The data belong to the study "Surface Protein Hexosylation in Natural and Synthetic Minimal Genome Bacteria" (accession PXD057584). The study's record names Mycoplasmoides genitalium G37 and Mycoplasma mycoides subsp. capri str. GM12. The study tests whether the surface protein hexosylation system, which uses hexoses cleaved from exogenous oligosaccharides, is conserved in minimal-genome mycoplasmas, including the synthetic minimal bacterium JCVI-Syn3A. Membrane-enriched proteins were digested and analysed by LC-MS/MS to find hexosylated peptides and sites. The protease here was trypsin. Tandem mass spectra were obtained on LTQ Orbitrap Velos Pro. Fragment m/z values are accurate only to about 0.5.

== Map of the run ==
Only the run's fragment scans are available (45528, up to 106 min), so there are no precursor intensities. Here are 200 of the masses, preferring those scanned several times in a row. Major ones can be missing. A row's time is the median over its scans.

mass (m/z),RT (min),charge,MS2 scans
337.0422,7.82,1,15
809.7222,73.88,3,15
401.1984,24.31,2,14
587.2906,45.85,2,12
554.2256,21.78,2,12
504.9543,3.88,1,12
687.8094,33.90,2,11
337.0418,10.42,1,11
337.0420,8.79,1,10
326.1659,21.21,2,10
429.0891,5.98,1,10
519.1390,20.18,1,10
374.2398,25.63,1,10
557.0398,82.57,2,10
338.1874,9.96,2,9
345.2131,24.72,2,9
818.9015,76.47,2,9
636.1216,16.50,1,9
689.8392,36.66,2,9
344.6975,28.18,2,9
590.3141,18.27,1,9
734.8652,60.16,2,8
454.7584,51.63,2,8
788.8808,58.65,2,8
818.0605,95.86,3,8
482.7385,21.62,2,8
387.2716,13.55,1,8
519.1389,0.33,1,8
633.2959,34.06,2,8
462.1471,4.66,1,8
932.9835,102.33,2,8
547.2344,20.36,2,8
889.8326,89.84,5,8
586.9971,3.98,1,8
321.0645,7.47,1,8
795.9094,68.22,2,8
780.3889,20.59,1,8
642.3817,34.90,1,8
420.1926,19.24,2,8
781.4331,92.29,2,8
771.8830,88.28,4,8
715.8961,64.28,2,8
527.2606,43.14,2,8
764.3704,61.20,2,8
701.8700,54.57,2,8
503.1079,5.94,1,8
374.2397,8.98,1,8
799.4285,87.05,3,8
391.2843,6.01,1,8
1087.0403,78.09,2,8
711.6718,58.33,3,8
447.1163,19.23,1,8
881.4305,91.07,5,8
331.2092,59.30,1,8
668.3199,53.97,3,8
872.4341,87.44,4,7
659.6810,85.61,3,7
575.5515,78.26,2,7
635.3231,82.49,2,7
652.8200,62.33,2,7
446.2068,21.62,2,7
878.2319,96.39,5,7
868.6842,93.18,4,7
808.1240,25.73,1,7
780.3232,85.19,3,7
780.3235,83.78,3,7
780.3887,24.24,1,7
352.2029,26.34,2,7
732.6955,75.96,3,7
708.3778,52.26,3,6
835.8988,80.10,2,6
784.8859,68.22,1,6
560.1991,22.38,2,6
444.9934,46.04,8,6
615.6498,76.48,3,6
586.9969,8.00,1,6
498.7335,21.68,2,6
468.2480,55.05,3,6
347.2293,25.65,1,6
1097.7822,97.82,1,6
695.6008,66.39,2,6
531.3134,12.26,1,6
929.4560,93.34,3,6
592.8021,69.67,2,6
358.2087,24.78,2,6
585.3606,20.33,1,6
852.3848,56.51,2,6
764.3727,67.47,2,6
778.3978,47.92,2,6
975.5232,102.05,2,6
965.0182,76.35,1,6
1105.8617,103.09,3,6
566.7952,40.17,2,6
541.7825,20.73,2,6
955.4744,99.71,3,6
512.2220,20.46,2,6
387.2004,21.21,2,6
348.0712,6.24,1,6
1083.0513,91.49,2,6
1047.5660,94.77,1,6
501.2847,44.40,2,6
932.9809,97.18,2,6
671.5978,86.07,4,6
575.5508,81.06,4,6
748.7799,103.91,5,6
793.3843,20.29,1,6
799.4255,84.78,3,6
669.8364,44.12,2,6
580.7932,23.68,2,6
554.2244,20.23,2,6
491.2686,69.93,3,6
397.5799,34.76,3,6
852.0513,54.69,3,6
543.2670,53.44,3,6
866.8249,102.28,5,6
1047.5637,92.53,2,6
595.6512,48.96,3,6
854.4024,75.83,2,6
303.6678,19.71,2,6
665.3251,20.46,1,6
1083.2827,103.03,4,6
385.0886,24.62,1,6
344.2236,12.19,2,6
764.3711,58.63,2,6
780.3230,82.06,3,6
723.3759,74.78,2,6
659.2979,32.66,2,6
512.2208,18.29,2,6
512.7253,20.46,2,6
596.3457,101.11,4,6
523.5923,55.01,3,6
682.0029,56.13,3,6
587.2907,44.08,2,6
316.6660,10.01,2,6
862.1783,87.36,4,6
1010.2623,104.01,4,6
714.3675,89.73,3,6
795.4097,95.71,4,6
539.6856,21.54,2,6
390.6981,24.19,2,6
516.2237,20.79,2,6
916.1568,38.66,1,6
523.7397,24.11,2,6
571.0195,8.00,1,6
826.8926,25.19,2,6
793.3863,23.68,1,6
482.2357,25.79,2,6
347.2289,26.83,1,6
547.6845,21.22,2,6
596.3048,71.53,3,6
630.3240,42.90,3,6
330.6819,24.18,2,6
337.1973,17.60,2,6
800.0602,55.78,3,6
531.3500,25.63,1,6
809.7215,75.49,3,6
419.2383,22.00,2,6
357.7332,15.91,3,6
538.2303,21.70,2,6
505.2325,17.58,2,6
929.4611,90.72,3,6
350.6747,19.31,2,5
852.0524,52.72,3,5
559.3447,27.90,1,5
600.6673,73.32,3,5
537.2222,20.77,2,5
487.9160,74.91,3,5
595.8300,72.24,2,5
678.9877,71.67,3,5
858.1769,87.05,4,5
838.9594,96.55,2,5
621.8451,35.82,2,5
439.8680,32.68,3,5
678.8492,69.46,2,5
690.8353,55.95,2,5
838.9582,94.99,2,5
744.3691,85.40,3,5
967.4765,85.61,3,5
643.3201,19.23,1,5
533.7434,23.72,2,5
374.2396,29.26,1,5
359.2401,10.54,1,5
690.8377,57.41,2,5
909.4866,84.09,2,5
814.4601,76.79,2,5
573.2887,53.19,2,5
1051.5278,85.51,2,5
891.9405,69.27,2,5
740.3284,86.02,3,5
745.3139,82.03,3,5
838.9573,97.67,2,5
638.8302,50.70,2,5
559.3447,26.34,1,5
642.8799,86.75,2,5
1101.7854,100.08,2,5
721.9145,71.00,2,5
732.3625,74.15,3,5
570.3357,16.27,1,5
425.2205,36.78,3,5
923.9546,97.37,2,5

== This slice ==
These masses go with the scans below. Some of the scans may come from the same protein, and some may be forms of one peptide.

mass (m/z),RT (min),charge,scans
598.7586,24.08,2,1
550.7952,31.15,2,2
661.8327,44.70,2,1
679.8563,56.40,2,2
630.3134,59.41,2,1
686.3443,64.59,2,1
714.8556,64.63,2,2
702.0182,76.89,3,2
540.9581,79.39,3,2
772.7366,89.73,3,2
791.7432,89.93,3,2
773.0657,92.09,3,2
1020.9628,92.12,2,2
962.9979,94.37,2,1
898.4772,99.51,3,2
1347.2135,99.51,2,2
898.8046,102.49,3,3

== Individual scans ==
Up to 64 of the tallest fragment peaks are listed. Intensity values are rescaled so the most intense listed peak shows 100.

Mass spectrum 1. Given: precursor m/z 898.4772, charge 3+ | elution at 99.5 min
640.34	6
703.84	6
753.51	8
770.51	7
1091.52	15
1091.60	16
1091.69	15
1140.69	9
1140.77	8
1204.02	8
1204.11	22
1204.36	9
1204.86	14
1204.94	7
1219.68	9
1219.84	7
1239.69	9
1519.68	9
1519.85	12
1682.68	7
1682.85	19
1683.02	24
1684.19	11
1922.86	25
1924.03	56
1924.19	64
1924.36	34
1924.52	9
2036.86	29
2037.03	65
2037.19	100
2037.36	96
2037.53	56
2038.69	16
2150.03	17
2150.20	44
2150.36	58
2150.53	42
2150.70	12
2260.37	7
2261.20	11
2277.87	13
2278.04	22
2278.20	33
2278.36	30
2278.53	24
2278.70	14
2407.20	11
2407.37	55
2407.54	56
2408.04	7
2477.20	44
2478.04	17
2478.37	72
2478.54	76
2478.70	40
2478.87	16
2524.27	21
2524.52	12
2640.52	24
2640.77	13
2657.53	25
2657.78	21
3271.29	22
Annotated peaks:
b6-NH3	640.34
y12++	703.84
b7-NH3	753.51
b7	770.51
y9	1091.60
y21++	1204.11
y10	1219.68
y22++	1239.69
y14	1519.85
y15	1683.02
y15 iso1	1684.19
y17	1924.19
y18	2037.19
y19	2150.36
y20-H2O	2260.37
y20	2278.20
y21	2407.54
y22	2478.54
Proposed peptide: NTAEQIIIQYGGSVKPSNIQEYLK 90%

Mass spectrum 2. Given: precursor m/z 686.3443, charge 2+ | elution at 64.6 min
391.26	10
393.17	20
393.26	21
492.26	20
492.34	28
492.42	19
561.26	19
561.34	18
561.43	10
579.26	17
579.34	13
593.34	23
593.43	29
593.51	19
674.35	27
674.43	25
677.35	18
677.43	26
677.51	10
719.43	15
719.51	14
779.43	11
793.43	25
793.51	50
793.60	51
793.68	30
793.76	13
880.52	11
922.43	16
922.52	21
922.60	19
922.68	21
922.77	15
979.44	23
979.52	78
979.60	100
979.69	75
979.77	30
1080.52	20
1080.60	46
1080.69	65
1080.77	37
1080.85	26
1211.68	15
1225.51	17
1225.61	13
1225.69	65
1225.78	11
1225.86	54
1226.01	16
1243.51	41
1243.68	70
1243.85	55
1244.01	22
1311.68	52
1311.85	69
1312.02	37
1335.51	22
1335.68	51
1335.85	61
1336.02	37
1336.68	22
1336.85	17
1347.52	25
Annotated peaks:
y3	391.26
b4	393.26
y4	492.34
b6-H2O	561.26
b6	579.26
y5	593.43
b7-H2O	674.35
precursor-H2O++	677.43
b8	779.43
y7	793.60
b9	880.52
y8	922.52
y9	979.60
y10	1080.69
b12	1225.69
y11	1243.68
Proposed peptide: GAYTGEISTTMLK 99%

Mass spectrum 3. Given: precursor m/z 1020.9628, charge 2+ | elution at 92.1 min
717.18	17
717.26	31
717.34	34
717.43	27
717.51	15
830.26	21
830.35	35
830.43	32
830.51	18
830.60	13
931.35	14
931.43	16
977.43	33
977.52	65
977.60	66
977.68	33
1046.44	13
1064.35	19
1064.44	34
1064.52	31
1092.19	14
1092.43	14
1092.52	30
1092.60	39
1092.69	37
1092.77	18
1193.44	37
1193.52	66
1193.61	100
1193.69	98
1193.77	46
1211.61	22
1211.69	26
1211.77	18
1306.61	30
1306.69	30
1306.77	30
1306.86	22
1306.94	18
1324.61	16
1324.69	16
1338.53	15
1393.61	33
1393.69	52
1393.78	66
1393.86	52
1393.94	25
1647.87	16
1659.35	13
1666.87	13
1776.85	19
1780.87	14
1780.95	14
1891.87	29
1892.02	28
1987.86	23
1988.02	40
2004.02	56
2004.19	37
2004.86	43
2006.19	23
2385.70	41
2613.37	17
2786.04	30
Annotated peaks:
y6	717.34
y7	830.43
b9-H2O	931.43
y8	977.60
b10-H2O	1046.44
b10	1064.44
y9	1092.60
y10	1193.61
b11	1211.69
y11	1306.69
b12	1324.61
y12	1393.78
b15-H2O	1647.87
y16-H2O	1776.85
b16	1780.95
y17-H2O	1891.87
Proposed peptide: MN(+0.98)GTNESLTDFLNQVDNK 80%; MNGTN(+0.98)ESLTDFLNQVDNK 5%; something unlisted 15%

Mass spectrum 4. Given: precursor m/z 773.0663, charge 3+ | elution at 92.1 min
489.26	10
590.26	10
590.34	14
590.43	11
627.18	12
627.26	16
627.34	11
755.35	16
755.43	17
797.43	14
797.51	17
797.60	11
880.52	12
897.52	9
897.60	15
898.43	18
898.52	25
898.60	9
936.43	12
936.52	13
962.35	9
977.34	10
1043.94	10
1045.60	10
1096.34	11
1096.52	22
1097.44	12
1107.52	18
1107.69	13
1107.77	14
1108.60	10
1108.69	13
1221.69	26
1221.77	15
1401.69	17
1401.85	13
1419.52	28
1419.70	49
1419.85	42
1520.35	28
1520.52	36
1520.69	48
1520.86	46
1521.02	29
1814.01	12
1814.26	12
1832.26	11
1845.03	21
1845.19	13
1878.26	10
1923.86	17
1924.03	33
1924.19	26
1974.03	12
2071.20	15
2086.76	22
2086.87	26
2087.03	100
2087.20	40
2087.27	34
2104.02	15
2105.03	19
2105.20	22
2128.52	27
Annotated peaks:
y4	489.26
y5	590.34
b7	797.51
b8-H2O	880.52
b8	898.52
y8	936.52
y9	1096.52
y9 iso1	1097.44
b11	1221.69
y12-H2O	1401.69
y12	1419.70
y13	1520.69
b17-H2O	1924.03
y18	2105.20
Proposed peptide: VLLEN(+0.98)NITPIIC(+57.02)C(+57.02)GETLQTK 50%; VLLENN(+0.98)ITPIIC(+57.02)C(+57.02)GETLQTK 30%; something unlisted 20%

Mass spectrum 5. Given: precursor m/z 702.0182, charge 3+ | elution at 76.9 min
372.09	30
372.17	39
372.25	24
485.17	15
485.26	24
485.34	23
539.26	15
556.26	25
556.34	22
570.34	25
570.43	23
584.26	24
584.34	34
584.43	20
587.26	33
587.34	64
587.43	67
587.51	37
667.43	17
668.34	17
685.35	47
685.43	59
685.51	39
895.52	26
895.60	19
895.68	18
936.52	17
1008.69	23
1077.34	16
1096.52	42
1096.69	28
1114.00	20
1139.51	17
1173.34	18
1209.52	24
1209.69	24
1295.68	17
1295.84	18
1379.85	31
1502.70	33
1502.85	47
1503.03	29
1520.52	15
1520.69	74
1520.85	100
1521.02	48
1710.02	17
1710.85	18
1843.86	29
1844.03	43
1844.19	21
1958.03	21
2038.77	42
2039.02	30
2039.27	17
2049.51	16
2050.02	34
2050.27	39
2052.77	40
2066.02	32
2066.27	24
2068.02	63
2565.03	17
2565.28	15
Annotated peaks:
a5	556.34
b5	584.34
b6-H2O	667.43
b6-NH3	668.34
b6	685.43
b8	895.52
y8	936.52
b9	1008.69
y9	1096.52
y10	1209.52
y13	1520.85
y16-H2O	1843.86
b17	1958.03
Proposed peptide: LENNITPIIC(+57.02)C(+57.02)GETLQTK 90%

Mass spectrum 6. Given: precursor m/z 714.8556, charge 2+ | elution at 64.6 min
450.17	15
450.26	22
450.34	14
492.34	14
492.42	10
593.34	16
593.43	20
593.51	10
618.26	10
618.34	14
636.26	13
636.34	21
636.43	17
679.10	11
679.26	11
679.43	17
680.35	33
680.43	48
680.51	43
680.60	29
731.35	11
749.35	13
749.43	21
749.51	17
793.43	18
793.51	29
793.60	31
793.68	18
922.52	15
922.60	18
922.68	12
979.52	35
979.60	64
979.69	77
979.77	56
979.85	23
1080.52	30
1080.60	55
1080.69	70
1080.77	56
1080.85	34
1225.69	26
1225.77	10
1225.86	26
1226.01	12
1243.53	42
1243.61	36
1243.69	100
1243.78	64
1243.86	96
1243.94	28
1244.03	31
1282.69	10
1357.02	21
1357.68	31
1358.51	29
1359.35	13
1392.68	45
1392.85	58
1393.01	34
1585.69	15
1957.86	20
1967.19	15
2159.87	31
Annotated peaks:
b4	450.26
y4	492.34
y5	593.43
b6-H2O	618.34
b6	636.34
y6	680.43
b7-H2O	731.35
b7	749.43
y7	793.60
y8	922.60
y9	979.69
y10	1080.69
y11-H2O	1225.86
y11	1243.69
b12	1282.69
Proposed peptide: (+57.02)-GAYTGEISTTMLK 35%; something unlisted 65%

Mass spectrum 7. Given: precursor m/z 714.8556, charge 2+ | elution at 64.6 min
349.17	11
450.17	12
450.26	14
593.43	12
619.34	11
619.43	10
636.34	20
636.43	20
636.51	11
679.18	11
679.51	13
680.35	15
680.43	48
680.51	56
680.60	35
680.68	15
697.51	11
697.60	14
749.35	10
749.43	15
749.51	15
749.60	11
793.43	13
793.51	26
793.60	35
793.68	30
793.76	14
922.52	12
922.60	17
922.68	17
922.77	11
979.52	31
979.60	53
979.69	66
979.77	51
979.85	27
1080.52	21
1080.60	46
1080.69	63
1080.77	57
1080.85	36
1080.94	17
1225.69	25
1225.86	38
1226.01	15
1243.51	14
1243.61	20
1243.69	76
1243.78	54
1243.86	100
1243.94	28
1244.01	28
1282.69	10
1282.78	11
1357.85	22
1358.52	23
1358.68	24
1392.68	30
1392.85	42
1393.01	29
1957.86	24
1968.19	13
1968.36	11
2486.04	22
Annotated peaks:
b3	349.17
b4	450.26
y5	593.43
b6	636.43
y6	680.51
b7	749.43
y7	793.60
y8	922.68
y9	979.69
y10	1080.69
y11-H2O	1225.69
y11	1243.86
b12	1282.78
Proposed peptide: (+57.02)-GAYTGEISTTMLK 35%; something unlisted 65%

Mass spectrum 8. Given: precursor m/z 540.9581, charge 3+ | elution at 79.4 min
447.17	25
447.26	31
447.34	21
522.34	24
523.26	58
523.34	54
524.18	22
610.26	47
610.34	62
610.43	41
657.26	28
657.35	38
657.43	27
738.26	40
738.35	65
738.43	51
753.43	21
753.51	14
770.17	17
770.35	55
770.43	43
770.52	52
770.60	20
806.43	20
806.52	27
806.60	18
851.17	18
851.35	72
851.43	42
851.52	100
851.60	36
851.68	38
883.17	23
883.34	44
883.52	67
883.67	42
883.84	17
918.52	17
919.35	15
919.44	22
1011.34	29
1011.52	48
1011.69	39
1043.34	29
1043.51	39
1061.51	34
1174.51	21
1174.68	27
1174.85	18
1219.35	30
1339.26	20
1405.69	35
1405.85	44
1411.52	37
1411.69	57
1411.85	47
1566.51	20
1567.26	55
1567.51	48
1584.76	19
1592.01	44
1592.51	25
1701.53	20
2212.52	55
Compared with scan 1, this peptide measures about 1072.56 Da lighter. Shared peaks include that scan's b7. Moved by the same mass: scan 1's y14 to 447.26 (y5 here), y15 to 610.34 (y6 here), y17 to 851.52 (y8 here), y22 to 1405.85 (y13 here).
Annotated peaks:
y5	447.26
y6	610.34
b6	657.35
y7	738.35
b7-NH3 or y14++	753.43
b7	770.35
y8	851.52
b8	883.52
b9	1011.52
b10	1174.68
y13	1405.85
Proposed peptide: NTAEQIIIQYGGSVK 99%

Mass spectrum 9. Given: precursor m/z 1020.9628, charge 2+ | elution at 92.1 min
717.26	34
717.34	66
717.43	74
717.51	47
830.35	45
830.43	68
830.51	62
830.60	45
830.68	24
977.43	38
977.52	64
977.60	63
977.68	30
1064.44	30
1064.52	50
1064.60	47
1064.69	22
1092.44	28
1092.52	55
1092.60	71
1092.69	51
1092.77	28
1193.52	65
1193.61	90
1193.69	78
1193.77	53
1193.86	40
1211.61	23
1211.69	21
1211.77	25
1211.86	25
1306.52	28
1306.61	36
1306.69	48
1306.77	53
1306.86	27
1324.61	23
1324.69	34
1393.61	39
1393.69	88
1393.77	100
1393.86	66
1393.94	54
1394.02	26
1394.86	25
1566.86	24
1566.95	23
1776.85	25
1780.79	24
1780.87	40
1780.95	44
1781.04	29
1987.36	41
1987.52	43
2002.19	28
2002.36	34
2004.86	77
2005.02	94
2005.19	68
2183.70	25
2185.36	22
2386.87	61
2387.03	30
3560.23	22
Annotated peaks:
y6	717.43
y7	830.43
y8	977.52
b10	1064.52
y9	1092.60
y10	1193.61
b11	1211.77
y11	1306.77
b12	1324.69
y12	1393.77
b14	1566.86
y16-H2O	1776.85
b16	1780.95
Proposed peptide: MN(+0.98)GTNESLTDFLNQVDNK 85%; MNGTN(+0.98)ESLTDFLNQVDNK 5%

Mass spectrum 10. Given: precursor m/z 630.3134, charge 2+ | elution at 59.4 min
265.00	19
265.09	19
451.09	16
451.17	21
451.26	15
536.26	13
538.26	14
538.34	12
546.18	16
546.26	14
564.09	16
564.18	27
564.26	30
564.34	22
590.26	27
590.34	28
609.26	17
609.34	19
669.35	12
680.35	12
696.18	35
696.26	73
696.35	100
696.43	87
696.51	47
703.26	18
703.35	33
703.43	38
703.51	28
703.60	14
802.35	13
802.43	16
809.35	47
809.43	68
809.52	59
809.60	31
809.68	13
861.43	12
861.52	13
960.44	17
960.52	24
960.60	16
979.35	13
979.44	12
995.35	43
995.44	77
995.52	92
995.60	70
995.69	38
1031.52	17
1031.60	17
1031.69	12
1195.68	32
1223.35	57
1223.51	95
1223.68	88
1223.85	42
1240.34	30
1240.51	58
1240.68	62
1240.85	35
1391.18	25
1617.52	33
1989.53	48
Annotated peaks:
b2	265.09
b4	451.17
a5	536.26
b5-H2O	546.18
b5	564.26
y5	609.34
y6	696.35
y7	809.43
y9	995.52
Proposed peptide: YTGEISTTM(+15.99)LK 75%; something unlisted 25%

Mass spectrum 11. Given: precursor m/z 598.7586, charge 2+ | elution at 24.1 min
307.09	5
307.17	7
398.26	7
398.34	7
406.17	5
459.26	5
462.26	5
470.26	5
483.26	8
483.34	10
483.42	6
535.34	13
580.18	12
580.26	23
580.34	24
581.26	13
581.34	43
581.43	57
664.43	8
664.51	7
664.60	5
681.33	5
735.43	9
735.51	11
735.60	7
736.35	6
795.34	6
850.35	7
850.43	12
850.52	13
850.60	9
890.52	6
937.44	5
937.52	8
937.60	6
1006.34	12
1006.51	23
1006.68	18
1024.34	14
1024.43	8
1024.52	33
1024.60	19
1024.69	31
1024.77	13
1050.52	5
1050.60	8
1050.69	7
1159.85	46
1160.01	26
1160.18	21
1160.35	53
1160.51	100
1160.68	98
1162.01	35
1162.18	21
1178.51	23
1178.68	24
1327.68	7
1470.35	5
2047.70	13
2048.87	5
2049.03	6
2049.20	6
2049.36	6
Annotated peaks:
y2	307.17
b5	462.26
y4	535.34
y5	664.43
y6	735.51
y7	850.52
b9	890.52
y8	937.52
y9-H2O	1006.51
y9	1024.52
b10	1050.60
Proposed peptide: ATSSDAEEVC(+57.02)K 90%

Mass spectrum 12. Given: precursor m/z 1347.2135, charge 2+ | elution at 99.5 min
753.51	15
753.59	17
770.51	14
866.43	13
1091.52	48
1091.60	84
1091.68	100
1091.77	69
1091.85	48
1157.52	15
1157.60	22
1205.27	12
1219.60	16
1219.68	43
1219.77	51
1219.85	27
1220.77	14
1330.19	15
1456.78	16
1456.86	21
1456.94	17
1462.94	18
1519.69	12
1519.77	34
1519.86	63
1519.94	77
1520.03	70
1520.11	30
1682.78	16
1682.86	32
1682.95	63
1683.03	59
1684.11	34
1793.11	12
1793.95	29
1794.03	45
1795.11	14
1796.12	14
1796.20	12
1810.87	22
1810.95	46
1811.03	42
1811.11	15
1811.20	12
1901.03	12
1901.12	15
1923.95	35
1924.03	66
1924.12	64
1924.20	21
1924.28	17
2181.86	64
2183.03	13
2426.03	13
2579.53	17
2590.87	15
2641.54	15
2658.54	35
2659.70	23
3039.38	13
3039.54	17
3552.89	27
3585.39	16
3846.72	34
The same neutral mass as scan 1, at another charge and at about the same time. Recurring here: that scan's b7, y9, y10, y14, y15 and y17.
Annotated peaks:
b7-NH3	753.59
b7	770.51
b8-NH3	866.43
y9	1091.68
b10-NH3	1157.60
y10	1219.77
b14-H2O	1456.86
y13	1462.94
y14	1519.94
y15	1682.95
y16-H2O	1793.11
y16-NH3	1794.03
y16-NH3 iso1	1795.11
y16	1810.95
b18	1901.12
y17	1924.03
y23	2579.53
Proposed peptide: NTAEQIIIQYGGSVKPSNIQEYLK 90%

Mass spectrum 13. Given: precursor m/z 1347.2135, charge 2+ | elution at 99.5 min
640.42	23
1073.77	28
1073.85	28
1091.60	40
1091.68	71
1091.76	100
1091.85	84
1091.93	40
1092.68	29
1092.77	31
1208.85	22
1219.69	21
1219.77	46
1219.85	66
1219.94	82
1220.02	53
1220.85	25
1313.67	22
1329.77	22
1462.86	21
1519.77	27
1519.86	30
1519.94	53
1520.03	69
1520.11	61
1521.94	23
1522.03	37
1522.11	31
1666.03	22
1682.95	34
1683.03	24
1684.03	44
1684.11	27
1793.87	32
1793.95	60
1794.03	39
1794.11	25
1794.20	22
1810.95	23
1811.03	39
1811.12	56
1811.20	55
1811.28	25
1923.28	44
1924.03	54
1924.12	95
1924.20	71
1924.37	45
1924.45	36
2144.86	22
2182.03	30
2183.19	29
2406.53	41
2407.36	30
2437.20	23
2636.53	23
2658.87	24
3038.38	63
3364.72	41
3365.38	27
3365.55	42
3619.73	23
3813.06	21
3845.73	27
The same precursor as scan 12 and at about the same time. Shared peaks include scan 12's y9, y10, y13, y14, y15, y16 and y17.
Annotated peaks:
b6-NH3	640.42
y9-H2O	1073.85
y9	1091.76
b22-H2O++	1208.85
y10	1219.94
y13	1462.86
y14	1520.03
y15-NH3	1666.03
y15	1682.95
y16-NH3	1794.11
y16	1811.12
y17	1924.12
Proposed peptide: NTAEQIIIQYGGSVKPSNIQEYLK 90%

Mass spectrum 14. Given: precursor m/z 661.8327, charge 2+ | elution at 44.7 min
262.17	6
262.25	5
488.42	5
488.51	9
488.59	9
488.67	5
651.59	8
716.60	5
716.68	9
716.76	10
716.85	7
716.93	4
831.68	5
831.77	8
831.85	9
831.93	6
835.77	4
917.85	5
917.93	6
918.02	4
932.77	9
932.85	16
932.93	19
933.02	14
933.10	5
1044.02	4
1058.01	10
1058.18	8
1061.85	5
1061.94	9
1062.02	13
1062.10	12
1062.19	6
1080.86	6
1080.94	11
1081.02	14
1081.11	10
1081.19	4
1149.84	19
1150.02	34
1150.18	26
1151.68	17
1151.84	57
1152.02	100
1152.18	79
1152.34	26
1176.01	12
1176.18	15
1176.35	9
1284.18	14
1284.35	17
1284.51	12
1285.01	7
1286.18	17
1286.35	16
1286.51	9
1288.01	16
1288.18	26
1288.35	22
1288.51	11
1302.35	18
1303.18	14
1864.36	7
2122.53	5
Annotated peaks:
b2	262.25
y4	488.51
y6	716.76
y7	831.85
b7	835.77
b8-NH3	917.85
y8	932.93
y9-H2O	1044.02
y9	1062.02
y10	1176.01
Proposed peptide: FNETDLDVNKK 85%; something unlisted 15%

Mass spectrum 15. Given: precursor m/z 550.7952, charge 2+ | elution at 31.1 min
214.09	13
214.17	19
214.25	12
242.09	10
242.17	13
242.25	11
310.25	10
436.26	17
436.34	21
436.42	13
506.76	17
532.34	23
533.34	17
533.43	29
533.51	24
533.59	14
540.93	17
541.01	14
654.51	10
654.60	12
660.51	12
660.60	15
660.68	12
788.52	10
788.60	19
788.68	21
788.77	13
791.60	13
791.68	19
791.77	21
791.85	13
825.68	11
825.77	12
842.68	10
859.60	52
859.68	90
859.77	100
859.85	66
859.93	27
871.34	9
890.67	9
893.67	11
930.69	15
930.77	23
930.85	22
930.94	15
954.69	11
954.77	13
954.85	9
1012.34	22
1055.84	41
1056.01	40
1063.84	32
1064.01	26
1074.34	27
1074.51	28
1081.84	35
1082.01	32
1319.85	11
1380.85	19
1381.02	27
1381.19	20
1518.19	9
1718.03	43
Annotated peaks: no assignments
Proposed peptide: no peptide assigned

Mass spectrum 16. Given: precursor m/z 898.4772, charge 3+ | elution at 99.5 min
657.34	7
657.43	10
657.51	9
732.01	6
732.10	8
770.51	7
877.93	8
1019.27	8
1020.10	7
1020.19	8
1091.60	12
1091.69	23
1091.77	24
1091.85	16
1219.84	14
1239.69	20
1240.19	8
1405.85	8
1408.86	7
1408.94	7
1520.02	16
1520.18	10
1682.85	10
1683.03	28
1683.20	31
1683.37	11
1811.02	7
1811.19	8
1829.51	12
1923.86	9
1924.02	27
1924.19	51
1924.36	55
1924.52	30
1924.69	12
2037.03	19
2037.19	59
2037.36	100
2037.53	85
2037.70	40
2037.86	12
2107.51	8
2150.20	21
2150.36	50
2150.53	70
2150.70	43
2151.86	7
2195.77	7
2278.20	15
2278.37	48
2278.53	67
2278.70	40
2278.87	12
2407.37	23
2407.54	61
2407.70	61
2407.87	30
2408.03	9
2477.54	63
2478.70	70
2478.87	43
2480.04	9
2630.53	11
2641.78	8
Same precursor as scan 1 and at about the same time. The peaks in common include that scan's y14, y15, y17, y18, y19, y20, y21 and y22++.
Annotated peaks:
b6	657.43
y13++	732.10
b7	770.51
y18++	1019.27
y9	1091.77
y10	1219.84
y22++	1239.69
y12	1405.85
y14	1520.02
y15	1683.20
y16	1811.19
y17	1924.36
y18	2037.36
y19	2150.53
y20	2278.53
y21	2407.54
Proposed peptide: NTAEQIIIQYGGSVKPSNIQEYLK 90%

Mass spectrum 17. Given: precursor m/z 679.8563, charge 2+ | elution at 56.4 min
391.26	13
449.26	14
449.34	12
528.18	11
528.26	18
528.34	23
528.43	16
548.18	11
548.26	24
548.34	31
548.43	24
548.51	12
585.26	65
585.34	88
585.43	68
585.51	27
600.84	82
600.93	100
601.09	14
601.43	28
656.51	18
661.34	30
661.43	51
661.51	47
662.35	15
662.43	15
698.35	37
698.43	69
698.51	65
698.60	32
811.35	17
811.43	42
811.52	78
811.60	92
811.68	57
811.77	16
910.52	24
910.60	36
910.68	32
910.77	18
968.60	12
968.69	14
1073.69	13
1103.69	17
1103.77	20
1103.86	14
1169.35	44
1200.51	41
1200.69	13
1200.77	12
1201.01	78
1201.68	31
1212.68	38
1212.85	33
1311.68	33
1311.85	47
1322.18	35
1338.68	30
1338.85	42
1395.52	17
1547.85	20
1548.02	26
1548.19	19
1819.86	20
Annotated peaks:
y3	391.26
b4	449.26
y4	528.34
b5	548.34
y5	585.34
b6	661.43
y6	698.43
y7	811.60
y8	910.60
b9	968.69
y9	1073.69
Proposed peptide: GVEYVIIGHSER 90%

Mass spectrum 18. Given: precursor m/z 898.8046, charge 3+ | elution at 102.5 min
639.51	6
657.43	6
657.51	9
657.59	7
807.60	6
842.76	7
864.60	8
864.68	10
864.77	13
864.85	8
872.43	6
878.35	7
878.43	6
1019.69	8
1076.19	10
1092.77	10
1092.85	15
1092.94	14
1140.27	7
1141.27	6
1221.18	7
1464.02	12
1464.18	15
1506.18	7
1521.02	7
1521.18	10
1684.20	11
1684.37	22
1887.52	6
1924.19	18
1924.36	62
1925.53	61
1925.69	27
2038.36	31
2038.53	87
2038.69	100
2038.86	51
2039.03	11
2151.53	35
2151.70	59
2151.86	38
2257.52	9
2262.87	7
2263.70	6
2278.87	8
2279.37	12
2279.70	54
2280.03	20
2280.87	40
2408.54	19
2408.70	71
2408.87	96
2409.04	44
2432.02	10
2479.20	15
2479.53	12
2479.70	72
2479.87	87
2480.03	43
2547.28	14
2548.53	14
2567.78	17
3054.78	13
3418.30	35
Annotated peaks: no assignments
Proposed peptide: unknown

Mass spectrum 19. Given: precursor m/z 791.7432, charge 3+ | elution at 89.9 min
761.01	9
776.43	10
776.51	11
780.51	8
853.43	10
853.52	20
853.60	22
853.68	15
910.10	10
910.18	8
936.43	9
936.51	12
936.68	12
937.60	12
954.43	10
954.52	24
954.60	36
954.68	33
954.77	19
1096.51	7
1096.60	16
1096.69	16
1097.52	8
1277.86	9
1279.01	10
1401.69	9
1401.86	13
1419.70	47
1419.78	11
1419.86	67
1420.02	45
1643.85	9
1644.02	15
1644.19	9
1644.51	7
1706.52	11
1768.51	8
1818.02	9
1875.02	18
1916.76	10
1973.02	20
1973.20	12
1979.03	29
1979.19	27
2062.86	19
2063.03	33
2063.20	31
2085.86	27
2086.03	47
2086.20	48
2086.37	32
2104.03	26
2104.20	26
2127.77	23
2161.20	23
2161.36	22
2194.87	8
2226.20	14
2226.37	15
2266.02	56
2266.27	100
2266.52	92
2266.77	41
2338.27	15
Annotated peaks:
y13++	761.01
y7	776.51
b7	853.60
y8	936.51
b8	954.60
y9	1096.69
y9 iso1	1097.52
b11	1277.86
y12	1419.86
y17-H2O	1973.02
y18	2104.20
Proposed peptide: (+57.02)-VLLENNITPIIC(+57.02)C(+57.02)GETLQTK 35%; something unlisted 65%

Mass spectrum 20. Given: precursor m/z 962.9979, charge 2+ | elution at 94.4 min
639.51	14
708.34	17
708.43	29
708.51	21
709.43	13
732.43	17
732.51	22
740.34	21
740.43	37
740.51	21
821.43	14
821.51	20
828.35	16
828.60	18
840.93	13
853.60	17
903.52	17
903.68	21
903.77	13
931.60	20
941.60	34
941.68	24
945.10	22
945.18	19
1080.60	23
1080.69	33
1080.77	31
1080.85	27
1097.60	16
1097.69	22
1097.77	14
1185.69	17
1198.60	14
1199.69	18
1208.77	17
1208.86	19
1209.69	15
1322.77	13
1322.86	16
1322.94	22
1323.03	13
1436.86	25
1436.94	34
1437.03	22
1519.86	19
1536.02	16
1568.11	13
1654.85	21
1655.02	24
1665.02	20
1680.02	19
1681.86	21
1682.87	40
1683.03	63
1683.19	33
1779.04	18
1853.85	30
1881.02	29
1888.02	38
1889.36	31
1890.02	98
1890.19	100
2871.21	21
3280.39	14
Annotated peaks:
y6	740.43
b7-NH3	828.60
y7	853.60
b8-NH3	941.60
y9	1080.69
b10	1185.69
y10	1208.86
y10 iso1	1209.69
y11	1322.94
y12	1436.94
y13	1536.02
y14-H2O	1665.02
y14	1683.03
b15	1779.04
Proposed peptide: IEFVNNQINIM(+15.99)FEGIK 90%

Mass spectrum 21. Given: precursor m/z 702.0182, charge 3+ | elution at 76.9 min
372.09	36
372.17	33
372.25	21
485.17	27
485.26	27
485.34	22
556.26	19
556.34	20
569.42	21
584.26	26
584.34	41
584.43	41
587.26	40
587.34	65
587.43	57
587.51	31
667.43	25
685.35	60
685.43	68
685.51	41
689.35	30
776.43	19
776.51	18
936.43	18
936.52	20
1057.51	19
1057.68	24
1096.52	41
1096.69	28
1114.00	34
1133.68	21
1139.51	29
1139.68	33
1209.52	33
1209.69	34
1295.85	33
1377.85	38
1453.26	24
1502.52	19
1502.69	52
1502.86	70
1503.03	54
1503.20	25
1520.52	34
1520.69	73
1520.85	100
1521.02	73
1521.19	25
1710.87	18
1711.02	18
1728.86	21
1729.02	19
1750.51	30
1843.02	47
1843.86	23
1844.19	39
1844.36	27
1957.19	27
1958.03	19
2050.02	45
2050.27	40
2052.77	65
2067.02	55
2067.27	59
Same precursor as scan 5 and at about the same time. Recurring here: scan 5's b5, b6, y8, y9, y10 and y13.
Annotated peaks:
a5	556.34
b5	584.43
b6-H2O	667.43
b6	685.43
y7	776.43
y8	936.52
y9	1096.52
y10	1209.69
y13	1520.85
b15-H2O	1710.87
b15	1728.86
Proposed peptide: LENNITPIIC(+57.02)C(+57.02)GETLQTK 90%

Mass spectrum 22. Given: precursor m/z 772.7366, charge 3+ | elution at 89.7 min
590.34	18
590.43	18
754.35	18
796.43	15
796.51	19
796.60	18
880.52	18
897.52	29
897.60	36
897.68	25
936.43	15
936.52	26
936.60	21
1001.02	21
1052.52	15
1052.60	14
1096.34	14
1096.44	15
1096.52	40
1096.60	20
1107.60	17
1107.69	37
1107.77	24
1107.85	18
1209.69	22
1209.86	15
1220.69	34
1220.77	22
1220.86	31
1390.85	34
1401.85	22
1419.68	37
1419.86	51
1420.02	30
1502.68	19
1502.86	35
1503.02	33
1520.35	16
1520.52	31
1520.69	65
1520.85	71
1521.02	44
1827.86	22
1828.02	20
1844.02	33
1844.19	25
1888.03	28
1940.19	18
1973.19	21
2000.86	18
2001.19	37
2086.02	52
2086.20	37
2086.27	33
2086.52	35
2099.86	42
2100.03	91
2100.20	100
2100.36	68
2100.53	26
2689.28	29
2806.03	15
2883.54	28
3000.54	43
Against scan 5, the neutral mass is about 212.16 Da heavier. Shared peaks include scan 5's y8, y9, y10 and y13. Shifted by that mass: scan 5's b5 to 796.51 (b7 here), b6 to 897.60 (b8 here), b8 to 1107.69 (b10 here), b9 to 1220.69 (b11 here).
Annotated peaks:
y5	590.43
b7	796.51
b8-NH3	880.52
b8	897.60
y8	936.52
y18++	1052.52
y9	1096.52
b10	1107.69
y10	1209.69
b11	1220.69
y12	1419.86
y13-H2O	1502.68
y13	1520.85
b16	1827.86
Proposed peptide: VLLENNITPIIC(+57.02)C(+57.02)GETLQTK 90%

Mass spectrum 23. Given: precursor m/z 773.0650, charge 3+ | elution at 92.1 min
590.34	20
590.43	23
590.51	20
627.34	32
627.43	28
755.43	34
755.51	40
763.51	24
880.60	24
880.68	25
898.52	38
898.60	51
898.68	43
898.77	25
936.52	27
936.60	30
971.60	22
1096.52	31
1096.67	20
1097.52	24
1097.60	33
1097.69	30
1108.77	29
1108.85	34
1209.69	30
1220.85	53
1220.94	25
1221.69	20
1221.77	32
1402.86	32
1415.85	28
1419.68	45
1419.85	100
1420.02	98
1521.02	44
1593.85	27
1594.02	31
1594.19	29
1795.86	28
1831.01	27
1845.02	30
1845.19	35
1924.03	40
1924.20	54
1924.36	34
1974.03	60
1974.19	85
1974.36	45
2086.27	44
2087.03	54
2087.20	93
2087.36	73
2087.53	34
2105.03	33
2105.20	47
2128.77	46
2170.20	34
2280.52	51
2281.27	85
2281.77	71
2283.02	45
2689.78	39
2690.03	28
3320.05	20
Annotated peaks:
y5	590.43
b8-H2O	880.68
b8	898.60
y8	936.60
b17++	971.60
y9	1096.52
b10	1108.85
y10	1209.69
y12	1419.85
y13	1521.02
y16-H2O	1845.02
y18	2105.20
Proposed peptide: VLLEN(+0.98)NITPIIC(+57.02)C(+57.02)GETLQTK 45%; VLLENN(+0.98)ITPIIC(+57.02)C(+57.02)GETLQTK 35%; something unlisted 20%

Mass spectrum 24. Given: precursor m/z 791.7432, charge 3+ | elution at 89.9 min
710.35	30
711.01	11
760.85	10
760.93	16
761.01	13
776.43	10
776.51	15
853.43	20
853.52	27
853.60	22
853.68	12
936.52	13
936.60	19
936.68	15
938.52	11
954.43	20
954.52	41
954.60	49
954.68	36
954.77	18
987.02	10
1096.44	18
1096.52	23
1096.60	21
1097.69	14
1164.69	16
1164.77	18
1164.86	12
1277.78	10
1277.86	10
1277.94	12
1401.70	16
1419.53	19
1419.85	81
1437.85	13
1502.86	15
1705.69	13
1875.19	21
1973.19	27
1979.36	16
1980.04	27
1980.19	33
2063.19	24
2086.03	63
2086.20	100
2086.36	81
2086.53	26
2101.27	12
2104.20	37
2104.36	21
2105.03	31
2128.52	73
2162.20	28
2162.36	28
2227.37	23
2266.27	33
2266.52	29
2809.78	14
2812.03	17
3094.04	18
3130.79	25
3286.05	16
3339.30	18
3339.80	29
Annotated peaks:
y12++	710.35
y13++	760.93
y7	776.51
b7	853.52
y8	936.60
b8	954.60
y17-H2O++	987.02
y9	1096.52
b10	1164.77
b11	1277.94
y12-H2O	1401.70
y12	1419.85
b12	1437.85
y13-H2O	1502.86
b17-H2O	1980.19
y18	2104.20
b19	2227.37
Proposed peptide: (+57.02)-VLLENNITPIIC(+57.02)C(+57.02)GETLQTK 40%; something unlisted 60%

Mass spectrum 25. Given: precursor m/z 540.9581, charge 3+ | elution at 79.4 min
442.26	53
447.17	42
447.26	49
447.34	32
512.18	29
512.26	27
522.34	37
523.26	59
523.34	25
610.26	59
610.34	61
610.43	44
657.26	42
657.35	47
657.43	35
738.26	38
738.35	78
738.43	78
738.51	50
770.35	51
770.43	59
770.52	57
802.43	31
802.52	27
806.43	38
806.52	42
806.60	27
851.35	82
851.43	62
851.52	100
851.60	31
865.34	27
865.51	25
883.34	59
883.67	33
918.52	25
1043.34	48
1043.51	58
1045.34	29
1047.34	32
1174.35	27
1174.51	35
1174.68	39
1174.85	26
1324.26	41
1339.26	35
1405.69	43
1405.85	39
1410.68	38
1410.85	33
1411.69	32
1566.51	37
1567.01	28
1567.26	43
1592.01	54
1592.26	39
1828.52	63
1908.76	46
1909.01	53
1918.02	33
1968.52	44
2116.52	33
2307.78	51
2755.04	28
Same precursor as scan 8 and at about the same time. The peaks in common include that scan's b7, b8, b10, y5, y6, y7, y8 and y13.
Annotated peaks:
b8++	442.26
y5	447.26
y6	610.34
b6	657.35
y7	738.43
b7	770.43
y8	851.52
b8-H2O	865.34
b8	883.34
b10	1174.68
y13	1405.69
Proposed peptide: NTAEQIIIQYGGSVK 90%

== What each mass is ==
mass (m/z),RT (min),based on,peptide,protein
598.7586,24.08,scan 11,ATSSDAEEVC(+57.02)K,tpiA
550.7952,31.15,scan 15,no label,-
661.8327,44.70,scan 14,FNETDLDVNKK,tpiA
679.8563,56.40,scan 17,GVEYVIIGHSER,tpiA
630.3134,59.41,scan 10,YTGEISTTM(+15.99)LK (uncertain),"tpiA, if the peptide is right"
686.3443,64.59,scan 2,GAYTGEISTTMLK,tpiA
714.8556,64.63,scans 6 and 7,(+57.02)-GAYTGEISTTMLK (only a guess),"tpiA, if the peptide is right"
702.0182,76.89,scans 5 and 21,LENNITPIIC(+57.02)C(+57.02)GETLQTK,tpiA
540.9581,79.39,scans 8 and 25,NTAEQIIIQYGGSVK,tpiA
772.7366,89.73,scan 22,VLLENNITPIIC(+57.02)C(+57.02)GETLQTK,tpiA
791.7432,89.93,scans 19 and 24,(+57.02)-VLLENNITPIIC(+57.02)C(+57.02)GETLQTK (only a guess),"tpiA, if the peptide is right"
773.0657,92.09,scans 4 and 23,VLLEN(+0.98)NITPIIC(+57.02)C(+57.02)GETLQTK (only a guess),"tpiA, if the peptide is right"
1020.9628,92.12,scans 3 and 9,MN(+0.98)GTNESLTDFLNQVDNK (site uncertain),tpiA
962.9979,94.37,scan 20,IEFVNNQINIM(+15.99)FEGIK,tpiA
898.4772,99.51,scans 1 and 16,NTAEQIIIQYGGSVKPSNIQEYLK,tpiA
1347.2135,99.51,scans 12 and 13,NTAEQIIIQYGGSVKPSNIQEYLK,tpiA
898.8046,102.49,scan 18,no label,-

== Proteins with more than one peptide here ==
- Scans 1, 2, 3, 5, 8, 9, 11, 12, 13, 14, 16, 17, 20, 21, 22, 23 and 25: 10 peptides of Triosephosphate isomerase (tpiA, Q6MSF2, Mycoplasma mycoides). These scans cover residues 12-29, 69-81, 84-95, 99-109, 112-131, 137-152, 175-185 and 198-221 of its 248 residues. Scans 4, 6, 7, 10, 19 and 24 may belong here too.